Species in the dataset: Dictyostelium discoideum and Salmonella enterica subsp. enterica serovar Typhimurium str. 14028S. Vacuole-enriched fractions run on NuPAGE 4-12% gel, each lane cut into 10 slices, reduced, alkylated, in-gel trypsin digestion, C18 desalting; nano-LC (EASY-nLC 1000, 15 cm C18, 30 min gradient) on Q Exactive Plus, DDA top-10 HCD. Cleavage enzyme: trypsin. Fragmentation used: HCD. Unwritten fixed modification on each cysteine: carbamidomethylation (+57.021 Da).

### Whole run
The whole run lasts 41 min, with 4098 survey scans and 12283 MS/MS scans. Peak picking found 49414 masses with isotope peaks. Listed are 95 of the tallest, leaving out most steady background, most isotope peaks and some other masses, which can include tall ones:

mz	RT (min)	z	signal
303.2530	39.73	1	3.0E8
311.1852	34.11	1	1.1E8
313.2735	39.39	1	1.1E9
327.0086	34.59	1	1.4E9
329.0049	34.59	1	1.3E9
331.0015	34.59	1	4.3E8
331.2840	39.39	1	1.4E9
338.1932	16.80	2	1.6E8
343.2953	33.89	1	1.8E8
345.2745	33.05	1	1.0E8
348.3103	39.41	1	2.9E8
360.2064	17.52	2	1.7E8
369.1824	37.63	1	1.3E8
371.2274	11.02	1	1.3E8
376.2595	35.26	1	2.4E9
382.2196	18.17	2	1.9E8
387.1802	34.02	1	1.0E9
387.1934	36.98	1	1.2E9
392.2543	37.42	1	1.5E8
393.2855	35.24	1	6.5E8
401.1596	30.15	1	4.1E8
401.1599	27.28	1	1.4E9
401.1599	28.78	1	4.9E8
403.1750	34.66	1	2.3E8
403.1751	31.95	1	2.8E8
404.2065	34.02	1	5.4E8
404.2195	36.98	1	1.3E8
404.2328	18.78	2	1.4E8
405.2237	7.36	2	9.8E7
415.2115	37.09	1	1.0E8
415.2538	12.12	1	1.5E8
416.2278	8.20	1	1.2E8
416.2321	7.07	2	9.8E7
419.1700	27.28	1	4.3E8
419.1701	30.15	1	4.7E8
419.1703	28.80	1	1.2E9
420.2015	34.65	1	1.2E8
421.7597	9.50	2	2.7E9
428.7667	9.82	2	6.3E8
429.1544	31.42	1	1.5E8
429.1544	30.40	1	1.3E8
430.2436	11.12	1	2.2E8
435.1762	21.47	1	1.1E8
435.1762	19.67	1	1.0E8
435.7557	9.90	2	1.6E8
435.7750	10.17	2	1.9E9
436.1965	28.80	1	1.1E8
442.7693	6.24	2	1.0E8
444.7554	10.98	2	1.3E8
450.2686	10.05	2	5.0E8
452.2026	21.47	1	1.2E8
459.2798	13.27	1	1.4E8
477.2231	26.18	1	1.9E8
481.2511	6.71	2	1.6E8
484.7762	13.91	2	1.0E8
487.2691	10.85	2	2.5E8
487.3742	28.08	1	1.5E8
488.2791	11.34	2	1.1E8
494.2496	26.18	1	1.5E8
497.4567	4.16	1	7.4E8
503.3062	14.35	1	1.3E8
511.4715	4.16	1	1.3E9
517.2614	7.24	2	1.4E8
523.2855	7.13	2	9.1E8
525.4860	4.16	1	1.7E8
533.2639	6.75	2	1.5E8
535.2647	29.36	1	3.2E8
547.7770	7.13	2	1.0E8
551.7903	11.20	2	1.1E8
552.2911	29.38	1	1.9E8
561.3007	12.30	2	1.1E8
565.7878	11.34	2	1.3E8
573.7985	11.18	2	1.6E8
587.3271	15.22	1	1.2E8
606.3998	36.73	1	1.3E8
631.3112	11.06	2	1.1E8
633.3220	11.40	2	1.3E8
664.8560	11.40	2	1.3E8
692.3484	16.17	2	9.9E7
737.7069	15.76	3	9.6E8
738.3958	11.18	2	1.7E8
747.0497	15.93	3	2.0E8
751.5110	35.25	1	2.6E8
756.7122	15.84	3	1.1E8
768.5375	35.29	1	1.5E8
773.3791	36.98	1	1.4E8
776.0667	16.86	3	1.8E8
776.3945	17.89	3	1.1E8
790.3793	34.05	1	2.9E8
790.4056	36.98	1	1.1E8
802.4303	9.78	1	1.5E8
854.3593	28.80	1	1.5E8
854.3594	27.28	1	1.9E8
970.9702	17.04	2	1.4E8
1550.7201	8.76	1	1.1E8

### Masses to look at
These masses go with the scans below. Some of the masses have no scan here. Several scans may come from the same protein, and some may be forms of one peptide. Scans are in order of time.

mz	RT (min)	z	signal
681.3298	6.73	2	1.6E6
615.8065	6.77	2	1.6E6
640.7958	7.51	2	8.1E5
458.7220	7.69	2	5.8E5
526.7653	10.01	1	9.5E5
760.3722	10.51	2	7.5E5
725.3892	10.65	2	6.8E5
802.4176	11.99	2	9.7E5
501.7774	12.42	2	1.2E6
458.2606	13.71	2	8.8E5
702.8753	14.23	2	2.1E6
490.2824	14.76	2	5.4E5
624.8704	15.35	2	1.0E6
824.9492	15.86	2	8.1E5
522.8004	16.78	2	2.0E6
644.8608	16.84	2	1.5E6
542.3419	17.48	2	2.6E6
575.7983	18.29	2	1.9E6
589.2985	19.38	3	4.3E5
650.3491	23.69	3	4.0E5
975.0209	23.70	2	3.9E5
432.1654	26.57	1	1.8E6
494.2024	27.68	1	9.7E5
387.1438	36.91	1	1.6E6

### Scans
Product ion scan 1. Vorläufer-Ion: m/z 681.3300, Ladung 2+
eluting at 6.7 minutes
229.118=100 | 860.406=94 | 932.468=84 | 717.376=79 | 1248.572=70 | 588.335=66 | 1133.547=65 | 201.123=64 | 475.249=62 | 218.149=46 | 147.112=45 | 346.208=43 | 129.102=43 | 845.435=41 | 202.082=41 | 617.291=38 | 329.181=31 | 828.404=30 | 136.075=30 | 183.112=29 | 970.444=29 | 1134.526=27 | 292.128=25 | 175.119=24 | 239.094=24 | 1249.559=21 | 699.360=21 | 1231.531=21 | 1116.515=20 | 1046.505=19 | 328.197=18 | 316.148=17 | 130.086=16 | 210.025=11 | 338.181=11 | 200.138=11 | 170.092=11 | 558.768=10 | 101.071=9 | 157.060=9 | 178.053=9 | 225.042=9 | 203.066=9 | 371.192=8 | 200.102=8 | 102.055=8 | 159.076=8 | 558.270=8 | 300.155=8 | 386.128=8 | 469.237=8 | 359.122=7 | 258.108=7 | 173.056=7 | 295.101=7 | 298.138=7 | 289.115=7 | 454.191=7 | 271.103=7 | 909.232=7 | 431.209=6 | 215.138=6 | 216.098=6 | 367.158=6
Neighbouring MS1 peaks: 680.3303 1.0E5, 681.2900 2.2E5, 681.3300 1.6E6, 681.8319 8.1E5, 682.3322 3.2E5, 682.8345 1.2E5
Match: IDSNSQELEQAK
Confidence: 0.99
Source protein: Nucleoprotein TPR/MLP1-2 domain-containing protein (DDB_G0288073, Q54JG6)
Labelled peaks:
147.112 y1
218.149 y2
346.208 y3
475.249 y4
588.335 y5
717.376 y6
845.435 y7
932.468 y8
1046.505 y9
1133.547 y10
1248.572 y11
229.118 b2
316.148 b3
129.102 y1-H2O
130.086 y1-NH3
200.138 y2-H2O
328.197 y3-H2O
329.181 y3-NH3
699.360 y6-H2O
828.404 y7-NH3
1116.515 y10-NH3
558.270 y10-H2O²⁺
558.768 y10-NH3²⁺
1231.531 y11-NH3
298.138 b3-H2O
201.123 a2
200.102 QA internal
202.082 SN internal
203.066 DS internal
216.098 SQ internal
258.108 QE internal
271.103 SNS-H2O internal
289.115 SNS internal
371.192 QEL internal
101.071 immonium Q
102.055 immonium E

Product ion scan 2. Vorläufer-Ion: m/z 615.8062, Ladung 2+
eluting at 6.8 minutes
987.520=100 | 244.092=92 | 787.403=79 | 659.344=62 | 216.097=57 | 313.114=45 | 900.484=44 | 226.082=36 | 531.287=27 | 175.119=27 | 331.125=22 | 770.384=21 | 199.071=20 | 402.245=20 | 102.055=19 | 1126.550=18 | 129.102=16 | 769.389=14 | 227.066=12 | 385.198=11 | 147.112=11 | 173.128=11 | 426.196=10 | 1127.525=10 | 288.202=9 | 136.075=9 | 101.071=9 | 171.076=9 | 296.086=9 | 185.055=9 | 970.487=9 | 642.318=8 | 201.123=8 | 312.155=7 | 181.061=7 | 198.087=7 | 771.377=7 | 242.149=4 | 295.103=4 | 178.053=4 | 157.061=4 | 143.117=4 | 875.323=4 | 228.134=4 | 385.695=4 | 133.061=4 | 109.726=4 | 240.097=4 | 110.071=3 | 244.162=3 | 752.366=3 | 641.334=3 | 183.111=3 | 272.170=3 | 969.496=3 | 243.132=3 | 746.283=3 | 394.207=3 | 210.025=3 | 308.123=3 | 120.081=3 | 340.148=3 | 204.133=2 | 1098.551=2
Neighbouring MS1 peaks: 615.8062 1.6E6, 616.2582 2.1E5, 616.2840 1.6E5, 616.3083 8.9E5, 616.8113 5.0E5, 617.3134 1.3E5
Match: NESLQQENIR
Confidence: 0.99
Source protein: Nucleoprotein TPR/MLP1-2 domain-containing protein (DDB_G0288073, Q54JG6)
Labelled peaks:
175.119 y1
288.202 y2
402.245 y3
531.287 y4
659.344 y5
787.403 y6
394.207 y6²⁺
900.484 y7
987.520 y8
244.092 b2
331.125 b3
641.334 y5-H2O
642.318 y5-NH3
769.389 y6-H2O
770.384 y6-NH3
385.198 y6-H2O²⁺
385.695 y6-NH3²⁺
970.487 y8-NH3
1098.551 y9-H2O
226.082 b2-H2O
227.066 b2-NH3
313.114 b3-H2O
426.196 b4-H2O
216.097 a2
173.128 SL-CO internal
183.111 SL-H2O internal
201.123 SL internal
228.134 NI internal
242.149 LQ internal
101.071 immonium Q
102.055 immonium E

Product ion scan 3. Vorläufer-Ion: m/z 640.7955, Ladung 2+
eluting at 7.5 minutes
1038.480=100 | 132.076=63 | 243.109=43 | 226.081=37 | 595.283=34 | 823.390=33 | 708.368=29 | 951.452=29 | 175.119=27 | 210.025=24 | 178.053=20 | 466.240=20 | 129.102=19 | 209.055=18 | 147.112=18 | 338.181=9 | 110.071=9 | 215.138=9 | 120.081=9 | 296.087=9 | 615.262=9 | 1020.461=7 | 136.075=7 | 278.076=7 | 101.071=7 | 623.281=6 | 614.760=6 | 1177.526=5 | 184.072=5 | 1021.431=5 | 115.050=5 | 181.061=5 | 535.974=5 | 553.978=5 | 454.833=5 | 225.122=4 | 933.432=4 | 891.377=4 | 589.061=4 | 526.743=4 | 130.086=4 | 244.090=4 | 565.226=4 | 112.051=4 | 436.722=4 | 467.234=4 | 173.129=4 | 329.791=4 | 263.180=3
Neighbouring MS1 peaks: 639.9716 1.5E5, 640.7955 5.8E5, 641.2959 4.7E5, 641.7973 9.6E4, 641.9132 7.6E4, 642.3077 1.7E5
Match: NQSQDLEQYR
Confidence: 0.99
Source protein: Nucleoprotein TPR/MLP1-2 domain-containing protein (DDB_G0288073, Q54JG6)
Labelled peaks:
175.119 y1
338.181 y2
466.240 y3
595.283 y4
708.368 y5
823.390 y6
951.452 y7
1038.480 y8
243.109 b2
933.432 y7-H2O
226.081 b2-NH3
101.071 immonium Q
136.075 immonium Y

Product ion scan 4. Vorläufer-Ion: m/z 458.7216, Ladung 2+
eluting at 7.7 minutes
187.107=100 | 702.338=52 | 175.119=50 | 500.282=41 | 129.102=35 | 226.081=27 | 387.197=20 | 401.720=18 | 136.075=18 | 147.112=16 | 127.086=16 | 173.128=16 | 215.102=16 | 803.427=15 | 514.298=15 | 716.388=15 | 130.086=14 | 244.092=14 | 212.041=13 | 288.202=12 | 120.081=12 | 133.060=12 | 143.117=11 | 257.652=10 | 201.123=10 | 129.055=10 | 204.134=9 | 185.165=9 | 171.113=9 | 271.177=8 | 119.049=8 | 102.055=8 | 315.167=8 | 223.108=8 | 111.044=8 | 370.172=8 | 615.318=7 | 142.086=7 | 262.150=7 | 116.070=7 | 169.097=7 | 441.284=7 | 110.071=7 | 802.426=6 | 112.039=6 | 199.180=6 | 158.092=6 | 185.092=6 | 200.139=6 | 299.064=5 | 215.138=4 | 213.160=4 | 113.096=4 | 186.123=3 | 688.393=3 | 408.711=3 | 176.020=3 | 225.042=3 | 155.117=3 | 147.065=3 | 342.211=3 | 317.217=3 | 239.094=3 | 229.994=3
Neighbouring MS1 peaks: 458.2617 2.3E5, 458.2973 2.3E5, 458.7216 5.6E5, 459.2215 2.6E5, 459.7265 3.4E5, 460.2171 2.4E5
Match: DVSDLPDR
Confidence: 0.85
Alternative assignments: something unlisted - 0.15
Source protein: ABC transporter C family member 2 (abcC2, Q54VJ0)
Labelled peaks:
175.119 y1
387.197 y3
500.282 y4
702.338 y6
215.102 b2
158.092 y1-NH3
370.172 y3-NH3
187.107 a2

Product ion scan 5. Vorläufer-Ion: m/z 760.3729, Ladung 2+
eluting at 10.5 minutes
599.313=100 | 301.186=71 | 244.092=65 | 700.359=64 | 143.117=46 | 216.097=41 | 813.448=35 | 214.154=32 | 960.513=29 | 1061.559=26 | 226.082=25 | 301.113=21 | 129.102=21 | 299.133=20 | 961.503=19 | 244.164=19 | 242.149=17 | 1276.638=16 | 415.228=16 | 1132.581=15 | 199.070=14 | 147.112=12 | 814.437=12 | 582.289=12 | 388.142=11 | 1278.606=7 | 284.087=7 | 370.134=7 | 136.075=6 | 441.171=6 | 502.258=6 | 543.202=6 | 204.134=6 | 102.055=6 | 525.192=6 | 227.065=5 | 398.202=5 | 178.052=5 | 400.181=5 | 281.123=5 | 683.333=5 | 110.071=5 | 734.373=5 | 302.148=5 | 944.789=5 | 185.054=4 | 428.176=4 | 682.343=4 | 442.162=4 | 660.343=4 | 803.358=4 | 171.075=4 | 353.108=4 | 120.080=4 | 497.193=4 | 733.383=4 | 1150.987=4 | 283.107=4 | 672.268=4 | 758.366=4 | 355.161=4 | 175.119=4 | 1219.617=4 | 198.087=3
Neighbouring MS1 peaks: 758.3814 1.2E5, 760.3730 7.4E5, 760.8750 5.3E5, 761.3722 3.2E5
Match: NEGSATFITPSNPGK
Confidence: 0.99
Source protein: Glutamate dehydrogenase 2 (glud2, Q54VI3)
Labelled peaks:
147.112 y1
204.134 y2
301.186 y3
415.228 y4
502.258 y5
599.313 y6
700.359 y7
813.448 y8
960.513 y9
1061.559 y10
1132.581 y11
1219.617 y12
1276.638 y13
244.092 b2
301.113 b3
388.142 b4
129.102 y1-H2O
398.202 y4-NH3
582.289 y6-NH3
682.343 y7-H2O
683.333 y7-NH3
226.082 b2-H2O
227.065 b2-NH3
283.107 b3-H2O
284.087 b3-NH3
370.134 b4-H2O
441.171 b5-H2O
442.162 b5-NH3
543.202 b6-NH3
803.358 b8-NH3
216.097 a2
281.123 PSN-H2O internal
299.133 PSN internal
400.181 TPSN internal
102.055 immonium E
120.080 immonium F

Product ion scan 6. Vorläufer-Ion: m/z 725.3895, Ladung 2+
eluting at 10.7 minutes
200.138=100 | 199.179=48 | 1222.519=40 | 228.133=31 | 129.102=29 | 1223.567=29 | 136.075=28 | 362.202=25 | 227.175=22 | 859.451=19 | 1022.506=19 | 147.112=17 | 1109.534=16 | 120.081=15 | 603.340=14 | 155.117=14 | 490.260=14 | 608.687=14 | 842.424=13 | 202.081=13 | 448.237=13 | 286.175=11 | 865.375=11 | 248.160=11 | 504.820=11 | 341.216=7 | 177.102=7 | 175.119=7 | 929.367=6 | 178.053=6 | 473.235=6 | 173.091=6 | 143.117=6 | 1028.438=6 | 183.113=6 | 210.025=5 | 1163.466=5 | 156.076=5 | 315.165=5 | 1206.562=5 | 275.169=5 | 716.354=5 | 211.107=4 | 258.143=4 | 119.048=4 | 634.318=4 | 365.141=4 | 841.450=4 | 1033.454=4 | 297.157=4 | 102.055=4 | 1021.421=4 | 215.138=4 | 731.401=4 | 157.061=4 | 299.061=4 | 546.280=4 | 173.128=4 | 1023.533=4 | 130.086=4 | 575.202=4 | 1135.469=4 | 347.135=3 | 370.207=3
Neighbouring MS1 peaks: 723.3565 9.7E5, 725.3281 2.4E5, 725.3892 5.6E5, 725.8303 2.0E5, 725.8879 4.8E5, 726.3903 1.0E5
Match: LLNSYQQLQSQK
Confidence: 0.99
Source protein: Nucleoprotein TPR/MLP1-2 domain-containing protein (DDB_G0288073, Q54JG6)
Labelled peaks:
147.112 y1
275.169 y2
362.202 y3
490.260 y4
603.340 y5
731.401 y6
859.451 y7
1022.506 y8
1109.534 y9
227.175 b2
341.216 b3
129.102 y1-H2O
130.086 y1-NH3
258.143 y2-NH3
473.235 y4-NH3
841.450 y7-H2O
842.424 y7-NH3
546.280 y9-H2O²⁺
1206.562 y10-NH3
199.179 a2
315.165 LNS internal
347.135 NSY-H2O internal
365.141 NSY internal
370.207 QQL internal
136.075 immonium Y

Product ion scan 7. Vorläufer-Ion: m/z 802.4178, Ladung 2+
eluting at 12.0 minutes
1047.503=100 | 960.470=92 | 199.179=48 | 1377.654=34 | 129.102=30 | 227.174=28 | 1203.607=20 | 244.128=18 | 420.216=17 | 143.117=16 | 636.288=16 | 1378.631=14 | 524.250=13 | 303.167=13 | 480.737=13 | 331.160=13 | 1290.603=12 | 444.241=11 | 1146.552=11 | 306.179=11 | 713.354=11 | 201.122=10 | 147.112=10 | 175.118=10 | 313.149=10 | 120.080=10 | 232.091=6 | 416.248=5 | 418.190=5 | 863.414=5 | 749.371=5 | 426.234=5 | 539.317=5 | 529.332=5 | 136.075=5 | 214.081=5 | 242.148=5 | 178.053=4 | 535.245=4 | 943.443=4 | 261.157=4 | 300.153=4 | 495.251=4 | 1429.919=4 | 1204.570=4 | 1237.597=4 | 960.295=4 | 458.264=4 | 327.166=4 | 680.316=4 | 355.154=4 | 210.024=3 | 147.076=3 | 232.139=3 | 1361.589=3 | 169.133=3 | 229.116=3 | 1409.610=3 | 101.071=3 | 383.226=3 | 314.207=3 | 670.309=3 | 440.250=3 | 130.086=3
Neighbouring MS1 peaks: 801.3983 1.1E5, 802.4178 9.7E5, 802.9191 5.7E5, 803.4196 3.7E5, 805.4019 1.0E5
Match: LLSSGVSPNLTDSTGR
Confidence: 0.99
Source protein: Poly [ADP-ribose] polymerase (adprt3, Q54E42)
Labelled peaks:
175.118 y1
232.139 y2
420.216 y4
535.245 y5
636.288 y6
749.371 y7
863.414 y8
960.470 y9
480.737 y9²⁺
1047.503 y10
524.250 y10²⁺
1146.552 y11
1203.607 y12
1290.603 y13
1377.654 y14
227.174 b2
314.207 b3
458.264 b5
943.443 y9-NH3
680.316 y14-H2O²⁺
383.226 b4-H2O
440.250 b5-H2O
539.317 b6-H2O
199.179 a2
201.122 LS internal
214.081 SSG-H2O internal
232.091 SSG internal
244.128 SGV internal
331.160 SSGV internal
426.234 PNLT internal

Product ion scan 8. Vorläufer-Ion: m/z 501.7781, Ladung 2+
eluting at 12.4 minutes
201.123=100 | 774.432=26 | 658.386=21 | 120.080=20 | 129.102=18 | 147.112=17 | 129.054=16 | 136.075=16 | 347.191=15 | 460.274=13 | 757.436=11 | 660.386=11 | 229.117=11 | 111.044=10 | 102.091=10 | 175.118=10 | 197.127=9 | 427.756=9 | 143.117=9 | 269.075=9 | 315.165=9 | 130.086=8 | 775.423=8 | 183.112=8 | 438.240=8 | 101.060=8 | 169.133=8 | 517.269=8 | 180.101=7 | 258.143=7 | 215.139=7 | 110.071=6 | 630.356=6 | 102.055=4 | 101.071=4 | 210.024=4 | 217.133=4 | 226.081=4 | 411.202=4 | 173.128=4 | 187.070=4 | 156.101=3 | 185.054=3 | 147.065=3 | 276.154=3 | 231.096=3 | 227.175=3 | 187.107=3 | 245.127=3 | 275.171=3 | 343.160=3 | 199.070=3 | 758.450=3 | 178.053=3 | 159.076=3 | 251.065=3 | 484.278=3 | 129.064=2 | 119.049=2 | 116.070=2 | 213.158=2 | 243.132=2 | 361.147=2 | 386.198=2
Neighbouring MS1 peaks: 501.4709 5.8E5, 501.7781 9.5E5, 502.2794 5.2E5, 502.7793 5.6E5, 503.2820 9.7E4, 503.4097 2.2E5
Match: DINSIIAEK
Confidence: 0.90
Source protein: Nucleoprotein TPR/MLP1-2 domain-containing protein (DDB_G0288073, Q54JG6)
Labelled peaks:
147.112 y1
276.154 y2
347.191 y3
460.274 y4
660.386 y6
774.432 y7
229.117 b2
343.160 b3
129.102 y1-H2O
130.086 y1-NH3
258.143 y2-H2O
201.123 a2
315.165 a3
227.175 II internal
102.055 immonium E

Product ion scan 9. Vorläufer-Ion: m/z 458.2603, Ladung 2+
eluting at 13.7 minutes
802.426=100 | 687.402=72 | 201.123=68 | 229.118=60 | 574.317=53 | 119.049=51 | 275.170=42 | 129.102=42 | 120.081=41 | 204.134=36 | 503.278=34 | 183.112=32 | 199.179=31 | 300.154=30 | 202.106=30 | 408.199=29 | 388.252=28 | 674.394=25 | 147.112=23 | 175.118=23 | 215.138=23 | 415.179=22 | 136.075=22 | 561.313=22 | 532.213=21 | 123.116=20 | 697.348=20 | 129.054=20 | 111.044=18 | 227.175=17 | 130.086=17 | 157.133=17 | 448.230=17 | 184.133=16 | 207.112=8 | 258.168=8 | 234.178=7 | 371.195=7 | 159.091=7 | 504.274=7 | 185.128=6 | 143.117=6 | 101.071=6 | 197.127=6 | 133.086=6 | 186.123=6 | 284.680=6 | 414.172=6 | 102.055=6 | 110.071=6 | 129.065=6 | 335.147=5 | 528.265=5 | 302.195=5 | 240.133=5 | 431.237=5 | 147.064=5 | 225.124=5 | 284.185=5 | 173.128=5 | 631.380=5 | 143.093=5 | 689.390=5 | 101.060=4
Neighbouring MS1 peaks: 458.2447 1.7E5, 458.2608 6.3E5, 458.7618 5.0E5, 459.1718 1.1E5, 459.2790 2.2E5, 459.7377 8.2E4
Match: IDLADIAGK
Confidence: 0.99
Source protein: Poly [ADP-ribose] polymerase (adprt3, Q54E42)
Labelled peaks:
147.112 y1
204.134 y2
275.170 y3
388.252 y4
503.278 y5
574.317 y6
687.402 y7
802.426 y8
229.118 b2
528.265 b5
129.102 y1-H2O
130.086 y1-NH3
186.123 y2-H2O
201.123 a2
101.071 AG-CO internal
129.065 AG internal
157.133 LA-CO internal
185.128 LA internal
300.154 DLA internal
415.179 DLAD internal

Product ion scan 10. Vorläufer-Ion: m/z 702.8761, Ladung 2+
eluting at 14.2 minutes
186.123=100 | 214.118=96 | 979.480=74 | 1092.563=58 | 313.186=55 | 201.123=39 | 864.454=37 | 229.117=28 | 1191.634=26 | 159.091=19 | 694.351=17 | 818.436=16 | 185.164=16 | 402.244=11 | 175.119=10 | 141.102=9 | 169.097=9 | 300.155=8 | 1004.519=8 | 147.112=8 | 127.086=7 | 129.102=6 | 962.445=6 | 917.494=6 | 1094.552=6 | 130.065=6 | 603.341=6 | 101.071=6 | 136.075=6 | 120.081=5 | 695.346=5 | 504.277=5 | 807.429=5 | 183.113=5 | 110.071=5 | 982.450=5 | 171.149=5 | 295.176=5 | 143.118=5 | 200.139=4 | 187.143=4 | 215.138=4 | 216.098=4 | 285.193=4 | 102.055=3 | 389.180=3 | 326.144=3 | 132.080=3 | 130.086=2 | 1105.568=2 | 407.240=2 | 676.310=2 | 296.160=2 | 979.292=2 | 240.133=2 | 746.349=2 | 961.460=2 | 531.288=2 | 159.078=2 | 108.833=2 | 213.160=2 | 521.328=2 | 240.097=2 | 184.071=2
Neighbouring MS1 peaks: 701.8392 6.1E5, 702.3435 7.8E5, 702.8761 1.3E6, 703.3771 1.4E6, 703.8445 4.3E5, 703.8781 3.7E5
Match: NVVIN(+0.98)GIYEAGVR
Confidence: 0.99
Source protein: Cytochrome b (cytB, Q37311)
Labelled peaks:
175.119 y1
402.244 y4
531.288 y5
694.351 y6
807.429 y7
864.454 y8
979.480 y9
1092.563 y10
1191.634 y11
214.118 b2
313.186 b3
962.445 y9-NH3
295.176 b3-H2O
296.160 b3-NH3
186.123 a2
285.193 a3
185.164 VI-CO internal
201.123 IN(+0.98)-CO internal
213.160 VI internal
229.117 IN(+0.98) internal
102.055 immonium E
136.075 immonium Y

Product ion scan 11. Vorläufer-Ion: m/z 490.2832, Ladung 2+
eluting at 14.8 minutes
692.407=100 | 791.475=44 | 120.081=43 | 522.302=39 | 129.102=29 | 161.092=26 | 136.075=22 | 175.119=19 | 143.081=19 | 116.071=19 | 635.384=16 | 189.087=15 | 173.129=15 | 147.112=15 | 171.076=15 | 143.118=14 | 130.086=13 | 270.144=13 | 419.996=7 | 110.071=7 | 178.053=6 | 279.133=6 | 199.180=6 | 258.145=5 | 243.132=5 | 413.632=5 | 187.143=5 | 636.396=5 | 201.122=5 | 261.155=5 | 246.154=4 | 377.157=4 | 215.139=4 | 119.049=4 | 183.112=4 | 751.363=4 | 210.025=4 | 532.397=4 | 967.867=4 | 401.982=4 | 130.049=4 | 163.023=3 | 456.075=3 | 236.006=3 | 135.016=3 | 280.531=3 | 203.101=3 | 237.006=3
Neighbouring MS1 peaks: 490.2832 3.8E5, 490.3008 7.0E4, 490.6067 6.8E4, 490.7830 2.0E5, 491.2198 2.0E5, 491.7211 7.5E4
Match: STVGISLFR
Confidence: 0.98
Source protein: ABC transporter C family member 2 (abcC2, Q54VJ0) (or a close relative)
Labelled peaks:
175.119 y1
522.302 y4
635.384 y5
692.407 y6
791.475 y7
189.087 b2
171.076 b2-H2O
270.144 b3-H2O
161.092 a2
173.129 TV-CO internal
183.112 TV-H2O internal
201.122 TV internal
258.145 TVG internal
120.081 immonium F

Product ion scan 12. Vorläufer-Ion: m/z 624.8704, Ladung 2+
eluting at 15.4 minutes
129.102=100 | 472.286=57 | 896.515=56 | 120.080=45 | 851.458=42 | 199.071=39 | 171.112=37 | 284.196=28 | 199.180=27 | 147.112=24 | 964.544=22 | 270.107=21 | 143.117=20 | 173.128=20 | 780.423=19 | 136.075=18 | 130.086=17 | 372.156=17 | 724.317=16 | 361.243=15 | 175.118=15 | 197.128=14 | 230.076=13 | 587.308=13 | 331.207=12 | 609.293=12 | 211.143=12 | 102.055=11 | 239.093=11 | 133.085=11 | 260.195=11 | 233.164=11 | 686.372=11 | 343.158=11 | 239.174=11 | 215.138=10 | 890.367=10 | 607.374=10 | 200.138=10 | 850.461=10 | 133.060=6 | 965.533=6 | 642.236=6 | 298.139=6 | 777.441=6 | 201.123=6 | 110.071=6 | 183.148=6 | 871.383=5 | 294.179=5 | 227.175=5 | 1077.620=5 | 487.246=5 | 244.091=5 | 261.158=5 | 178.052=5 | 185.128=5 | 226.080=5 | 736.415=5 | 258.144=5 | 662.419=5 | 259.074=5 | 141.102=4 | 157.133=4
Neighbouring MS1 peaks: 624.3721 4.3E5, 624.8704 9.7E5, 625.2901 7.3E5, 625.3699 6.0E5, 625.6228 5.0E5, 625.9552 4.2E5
Match: VAIIATTANVFK via the M+1 peak
Confidence: 0.80
Alternative assignments: something unlisted - 0.20
Labelled peaks:
147.112 y1
294.179 y2
780.423 y7
851.458 y8
964.544 y9
1077.620 y10
171.112 b2
284.196 b3
129.102 y1-H2O
130.086 y1-NH3
143.117 a2
120.080 immonium F
Apparently also in the isolation window: (-17.03)-QLKPLVDPISR, 2+, precursor 624.87. Ions: y1 175.118, y4 472.286, y5 587.308, b6 662.419, y8 896.515

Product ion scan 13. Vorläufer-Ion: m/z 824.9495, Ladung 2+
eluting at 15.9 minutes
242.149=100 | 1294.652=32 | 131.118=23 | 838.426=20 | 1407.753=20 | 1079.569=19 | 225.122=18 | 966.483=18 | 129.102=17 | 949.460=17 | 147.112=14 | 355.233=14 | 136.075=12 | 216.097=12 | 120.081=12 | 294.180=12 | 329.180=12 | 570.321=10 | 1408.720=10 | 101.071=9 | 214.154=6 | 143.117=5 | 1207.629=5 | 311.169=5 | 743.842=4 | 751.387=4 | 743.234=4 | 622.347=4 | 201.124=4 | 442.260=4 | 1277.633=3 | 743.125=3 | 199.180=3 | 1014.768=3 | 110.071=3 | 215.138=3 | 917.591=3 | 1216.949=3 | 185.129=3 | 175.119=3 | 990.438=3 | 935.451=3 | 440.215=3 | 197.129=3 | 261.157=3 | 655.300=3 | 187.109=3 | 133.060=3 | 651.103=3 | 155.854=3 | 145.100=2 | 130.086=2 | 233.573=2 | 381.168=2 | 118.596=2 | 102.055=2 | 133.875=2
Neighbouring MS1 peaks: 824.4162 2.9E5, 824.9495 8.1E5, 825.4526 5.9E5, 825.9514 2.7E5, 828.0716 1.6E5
Match: IQISQIQSENTIFK
Confidence: 0.99
Source protein: Nucleoprotein TPR/MLP1-2 domain-containing protein (DDB_G0288073, Q54JG6)
Labelled peaks:
147.112 y1
294.180 y2
622.347 y5
751.387 y6
838.426 y7
966.483 y8
1079.569 y9
1207.629 y10
1294.652 y11
1407.753 y12
242.149 b2
355.233 b3
442.260 b4
570.321 b5
129.102 y1-H2O
130.086 y1-NH3
949.460 y8-NH3
1277.633 y11-NH3
225.122 b2-NH3
214.154 a2
197.129 TI-H2O internal
201.124 IS internal
215.138 TI internal
216.097 SQ internal
261.157 IF internal
311.169 QIS-H2O internal
329.180 QIS internal
101.071 immonium Q
102.055 immonium E
120.081 immonium F

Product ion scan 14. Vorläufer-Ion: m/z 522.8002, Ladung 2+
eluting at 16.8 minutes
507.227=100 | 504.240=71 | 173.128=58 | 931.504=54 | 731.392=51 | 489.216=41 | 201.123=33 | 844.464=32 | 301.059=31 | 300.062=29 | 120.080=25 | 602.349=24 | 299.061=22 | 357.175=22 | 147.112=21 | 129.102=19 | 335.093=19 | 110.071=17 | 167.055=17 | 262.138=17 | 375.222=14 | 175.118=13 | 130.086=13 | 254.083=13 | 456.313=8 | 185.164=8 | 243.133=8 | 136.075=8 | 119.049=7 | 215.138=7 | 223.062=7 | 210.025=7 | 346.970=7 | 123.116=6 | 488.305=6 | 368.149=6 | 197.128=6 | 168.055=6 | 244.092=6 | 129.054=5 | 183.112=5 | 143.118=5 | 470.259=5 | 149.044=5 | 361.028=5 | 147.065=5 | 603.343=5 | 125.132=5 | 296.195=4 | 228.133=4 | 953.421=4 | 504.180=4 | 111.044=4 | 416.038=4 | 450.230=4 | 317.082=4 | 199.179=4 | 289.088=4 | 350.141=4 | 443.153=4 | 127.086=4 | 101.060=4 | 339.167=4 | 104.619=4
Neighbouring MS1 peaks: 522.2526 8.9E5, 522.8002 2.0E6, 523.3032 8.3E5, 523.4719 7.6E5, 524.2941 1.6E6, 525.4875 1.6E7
Match: LSIENLLDK
Confidence: 0.99
Source protein: Nucleoprotein TPR/MLP1-2 domain-containing protein (DDB_G0288073, Q54JG6)
Labelled peaks:
147.112 y1
262.138 y2
375.222 y3
488.305 y4
602.349 y5
731.392 y6
844.464 y7
931.504 y8
201.123 b2
129.102 y1-H2O
130.086 y1-NH3
183.112 b2-H2O
296.195 b3-H2O
173.128 a2
339.167 IEN-H2O internal
357.175 IEN internal
470.259 IENL internal

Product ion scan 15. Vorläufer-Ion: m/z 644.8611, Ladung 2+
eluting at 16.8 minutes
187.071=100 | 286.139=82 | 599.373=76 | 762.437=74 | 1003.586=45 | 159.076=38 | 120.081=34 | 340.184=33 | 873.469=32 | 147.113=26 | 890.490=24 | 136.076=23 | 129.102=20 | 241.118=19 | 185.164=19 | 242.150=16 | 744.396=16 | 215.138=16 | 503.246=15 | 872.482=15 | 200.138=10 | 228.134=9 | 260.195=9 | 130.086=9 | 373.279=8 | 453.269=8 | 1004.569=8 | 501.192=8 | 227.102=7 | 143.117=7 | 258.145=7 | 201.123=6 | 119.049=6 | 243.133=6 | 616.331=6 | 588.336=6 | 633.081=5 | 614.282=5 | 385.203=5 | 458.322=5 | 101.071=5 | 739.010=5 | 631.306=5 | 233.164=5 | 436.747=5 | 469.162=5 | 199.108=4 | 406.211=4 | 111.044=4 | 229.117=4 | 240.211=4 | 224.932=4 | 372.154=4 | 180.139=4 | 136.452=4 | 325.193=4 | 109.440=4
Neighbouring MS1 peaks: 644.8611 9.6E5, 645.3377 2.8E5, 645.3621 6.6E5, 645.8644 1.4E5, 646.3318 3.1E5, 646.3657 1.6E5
Match: DAVLQYPELIK
Confidence: 0.99
Source protein: Glutamate dehydrogenase 2 (glud2, Q54VI3)
Labelled peaks:
147.113 y1
260.195 y2
373.279 y3
599.373 y5
762.437 y6
890.490 y7
1003.586 y8
187.071 b2
286.139 b3
129.102 y1-H2O
130.086 y1-NH3
872.482 y7-H2O
873.469 y7-NH3
436.747 y7-H2O²⁺
159.076 a2
258.145 a3
199.108 PE-CO internal
215.138 EL-CO internal
227.102 PE internal
242.150 LQ internal
243.133 EL internal
340.184 PEL internal
453.269 PELI internal
503.246 YPEL internal
101.071 immonium Q
136.076 immonium Y

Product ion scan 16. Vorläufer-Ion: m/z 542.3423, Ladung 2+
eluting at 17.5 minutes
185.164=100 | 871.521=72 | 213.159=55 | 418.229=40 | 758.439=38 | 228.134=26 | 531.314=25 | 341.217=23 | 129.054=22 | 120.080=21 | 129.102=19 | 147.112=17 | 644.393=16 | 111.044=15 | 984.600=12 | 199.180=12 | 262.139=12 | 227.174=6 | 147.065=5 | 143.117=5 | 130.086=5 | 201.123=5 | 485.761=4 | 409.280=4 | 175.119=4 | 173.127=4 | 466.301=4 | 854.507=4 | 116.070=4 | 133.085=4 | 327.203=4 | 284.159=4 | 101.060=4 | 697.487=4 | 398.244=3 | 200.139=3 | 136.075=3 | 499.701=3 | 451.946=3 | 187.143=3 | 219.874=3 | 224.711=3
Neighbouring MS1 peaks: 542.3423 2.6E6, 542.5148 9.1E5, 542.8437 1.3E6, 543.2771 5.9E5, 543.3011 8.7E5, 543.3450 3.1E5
Match: VLLNLLGVDK
Confidence: 0.99
Source protein: Glutamate dehydrogenase 2 (glud2, Q54VI3)
Labelled peaks:
147.112 y1
262.139 y2
418.229 y4
531.314 y5
644.393 y6
758.439 y7
871.521 y8
984.600 y9
213.159 b2
129.102 y1-H2O
130.086 y1-NH3
854.507 y8-NH3
185.164 a2
199.180 LL-CO internal
200.139 LN-CO internal
227.174 LL internal
228.134 LN internal
341.217 LLN internal

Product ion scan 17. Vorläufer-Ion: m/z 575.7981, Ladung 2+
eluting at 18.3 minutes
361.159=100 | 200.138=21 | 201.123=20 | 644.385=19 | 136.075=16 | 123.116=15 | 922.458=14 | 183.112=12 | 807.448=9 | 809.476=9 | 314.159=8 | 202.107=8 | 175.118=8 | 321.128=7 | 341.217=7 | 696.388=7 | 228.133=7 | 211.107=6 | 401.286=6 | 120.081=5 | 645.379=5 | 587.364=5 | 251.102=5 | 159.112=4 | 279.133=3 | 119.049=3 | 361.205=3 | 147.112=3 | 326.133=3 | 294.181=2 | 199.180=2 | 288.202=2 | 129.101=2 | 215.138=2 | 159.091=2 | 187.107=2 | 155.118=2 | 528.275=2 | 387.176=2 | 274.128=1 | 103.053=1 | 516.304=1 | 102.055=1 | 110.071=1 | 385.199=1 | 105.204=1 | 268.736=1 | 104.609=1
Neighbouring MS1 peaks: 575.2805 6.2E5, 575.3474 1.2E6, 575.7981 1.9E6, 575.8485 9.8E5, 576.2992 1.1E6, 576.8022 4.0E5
Match: EVDYGWLLR
Confidence: 0.95
Source protein: Cytochrome b (cytB, Q37311)
Labelled peaks:
175.118 y1
288.202 y2
401.286 y3
587.364 y4
644.385 y5
807.448 y6
211.107 b2-H2O
326.133 b3-H2O
102.055 a1
201.123 a2
136.075 immonium Y
159.091 immonium W

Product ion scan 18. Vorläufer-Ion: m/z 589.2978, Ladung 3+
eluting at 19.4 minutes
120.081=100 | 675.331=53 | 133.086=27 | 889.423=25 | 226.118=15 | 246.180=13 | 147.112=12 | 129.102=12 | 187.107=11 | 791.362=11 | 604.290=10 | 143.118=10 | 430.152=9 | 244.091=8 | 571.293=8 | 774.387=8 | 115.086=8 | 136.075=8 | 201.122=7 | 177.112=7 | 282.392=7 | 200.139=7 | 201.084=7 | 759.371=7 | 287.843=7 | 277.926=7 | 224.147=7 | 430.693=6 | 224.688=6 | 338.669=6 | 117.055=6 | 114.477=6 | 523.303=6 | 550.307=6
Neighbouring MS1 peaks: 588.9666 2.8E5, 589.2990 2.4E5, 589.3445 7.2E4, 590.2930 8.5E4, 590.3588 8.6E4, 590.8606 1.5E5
Match: LSPQGFFVDVAENDVK via the M+1 peak
Confidence: 0.90
Source protein: Glutamate dehydrogenase 2 (glud2, Q54VI3)
Labelled peaks:
147.112 y1
246.180 y2
604.290 y5
675.331 y6
889.423 y8
201.122 b2
129.102 y1-H2O
201.084 AE internal
226.118 PQ internal
244.091 EN internal
430.152 AEND internal
120.081 immonium F

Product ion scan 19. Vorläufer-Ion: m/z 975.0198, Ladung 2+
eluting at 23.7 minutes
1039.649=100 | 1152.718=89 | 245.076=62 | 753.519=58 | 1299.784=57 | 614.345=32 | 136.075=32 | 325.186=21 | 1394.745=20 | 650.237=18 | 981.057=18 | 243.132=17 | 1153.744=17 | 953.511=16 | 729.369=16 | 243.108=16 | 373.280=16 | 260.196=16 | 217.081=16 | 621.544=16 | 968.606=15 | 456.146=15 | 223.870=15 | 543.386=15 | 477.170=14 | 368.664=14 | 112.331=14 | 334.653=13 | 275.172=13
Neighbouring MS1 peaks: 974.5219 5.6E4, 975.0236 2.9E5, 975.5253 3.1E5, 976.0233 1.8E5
Match: DEYNQFIATNPIGIILK
Confidence: 0.99
Source protein: Nucleoprotein TPR/MLP1-2 domain-containing protein (DDB_G0288073, Q54JG6)
Labelled peaks:
260.196 y2
373.280 y3
543.386 y5
753.519 y7
968.606 y9
1039.649 y10
1152.718 y11
1299.784 y12
245.076 b2
650.237 b5
217.081 a2
243.108 NQ internal
325.186 NPI internal
136.075 immonium Y

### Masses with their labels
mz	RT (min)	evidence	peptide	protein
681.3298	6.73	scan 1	IDSNSQELEQAK	Nucleoprotein TPR/MLP1-2 domain-containing protein (Q54JG6)
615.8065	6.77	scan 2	NESLQQENIR	Nucleoprotein TPR/MLP1-2 domain-containing protein (Q54JG6)
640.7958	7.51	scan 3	NQSQDLEQYR	Nucleoprotein TPR/MLP1-2 domain-containing protein (Q54JG6)
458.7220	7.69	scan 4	DVSDLPDR	abcC2
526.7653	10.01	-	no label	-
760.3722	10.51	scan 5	NEGSATFITPSNPGK	glud2
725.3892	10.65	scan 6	LLNSYQQLQSQK	Nucleoprotein TPR/MLP1-2 domain-containing protein (Q54JG6)
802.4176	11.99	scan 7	LLSSGVSPNLTDSTGR	adprt3
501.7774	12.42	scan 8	DINSIIAEK	Nucleoprotein TPR/MLP1-2 domain-containing protein (Q54JG6)
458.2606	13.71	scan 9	IDLADIAGK	adprt3
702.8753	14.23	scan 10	NVVIN(+0.98)GIYEAGVR	cytB
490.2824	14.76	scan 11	STVGISLFR	abcC2 (or a close relative)
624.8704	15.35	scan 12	VAIIATTANVFK via the M+1 peak (uncertain)	-
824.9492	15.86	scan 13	IQISQIQSENTIFK	Nucleoprotein TPR/MLP1-2 domain-containing protein (Q54JG6)
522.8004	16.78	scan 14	LSIENLLDK	Nucleoprotein TPR/MLP1-2 domain-containing protein (Q54JG6)
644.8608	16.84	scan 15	DAVLQYPELIK	glud2
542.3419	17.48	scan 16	VLLNLLGVDK	glud2
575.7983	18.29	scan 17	EVDYGWLLR	cytB
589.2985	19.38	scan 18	LSPQGFFVDVAENDVK via the M+1 peak	glud2
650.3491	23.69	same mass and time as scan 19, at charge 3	DEYNQFIATNPIGIILK	Nucleoprotein TPR/MLP1-2 domain-containing protein (Q54JG6)
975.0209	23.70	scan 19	DEYNQFIATNPIGIILK	Nucleoprotein TPR/MLP1-2 domain-containing protein (Q54JG6)
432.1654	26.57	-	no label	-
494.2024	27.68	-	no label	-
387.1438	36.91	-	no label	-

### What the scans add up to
- Scans 1, 2, 3, 6, 8, 13, 14 and 19: 8 peptides of Nucleoprotein TPR/MLP1-2 domain-containing protein (DDB_G0288073, Q54JG6). These scans cover residues 19-35, 458-469, 766-779, 791-800, 867-875, 1115-1123, 1200-1211 and 1301-1310 of its 2037 residues.
- Scans 4 and 11: 2 peptides of ABC transporter C family member 2 (abcC2, Q54VJ0). These scans cover residues 64-71 and 1178-1186 of its 1384 residues. 1 of the peptides could also come from a close relative.
- Scans 5, 15, 16 and 18: 4 peptides of Glutamate dehydrogenase 2 (glud2, Q54VI3). These scans cover residues 115-129, 430-440, 774-789 and 988-997 of its 1042 residues.
- Scans 7 and 9: 2 peptides of Poly [ADP-ribose] polymerase (adprt3, Q54E42). These scans cover residues 1719-1734 and 1924-1932 of its 2536 residues.
- Scans 10 and 17: 2 peptides of Cytochrome b (cytB, Q37311). These scans cover residues 7-19 and 71-79 of its 389 residues.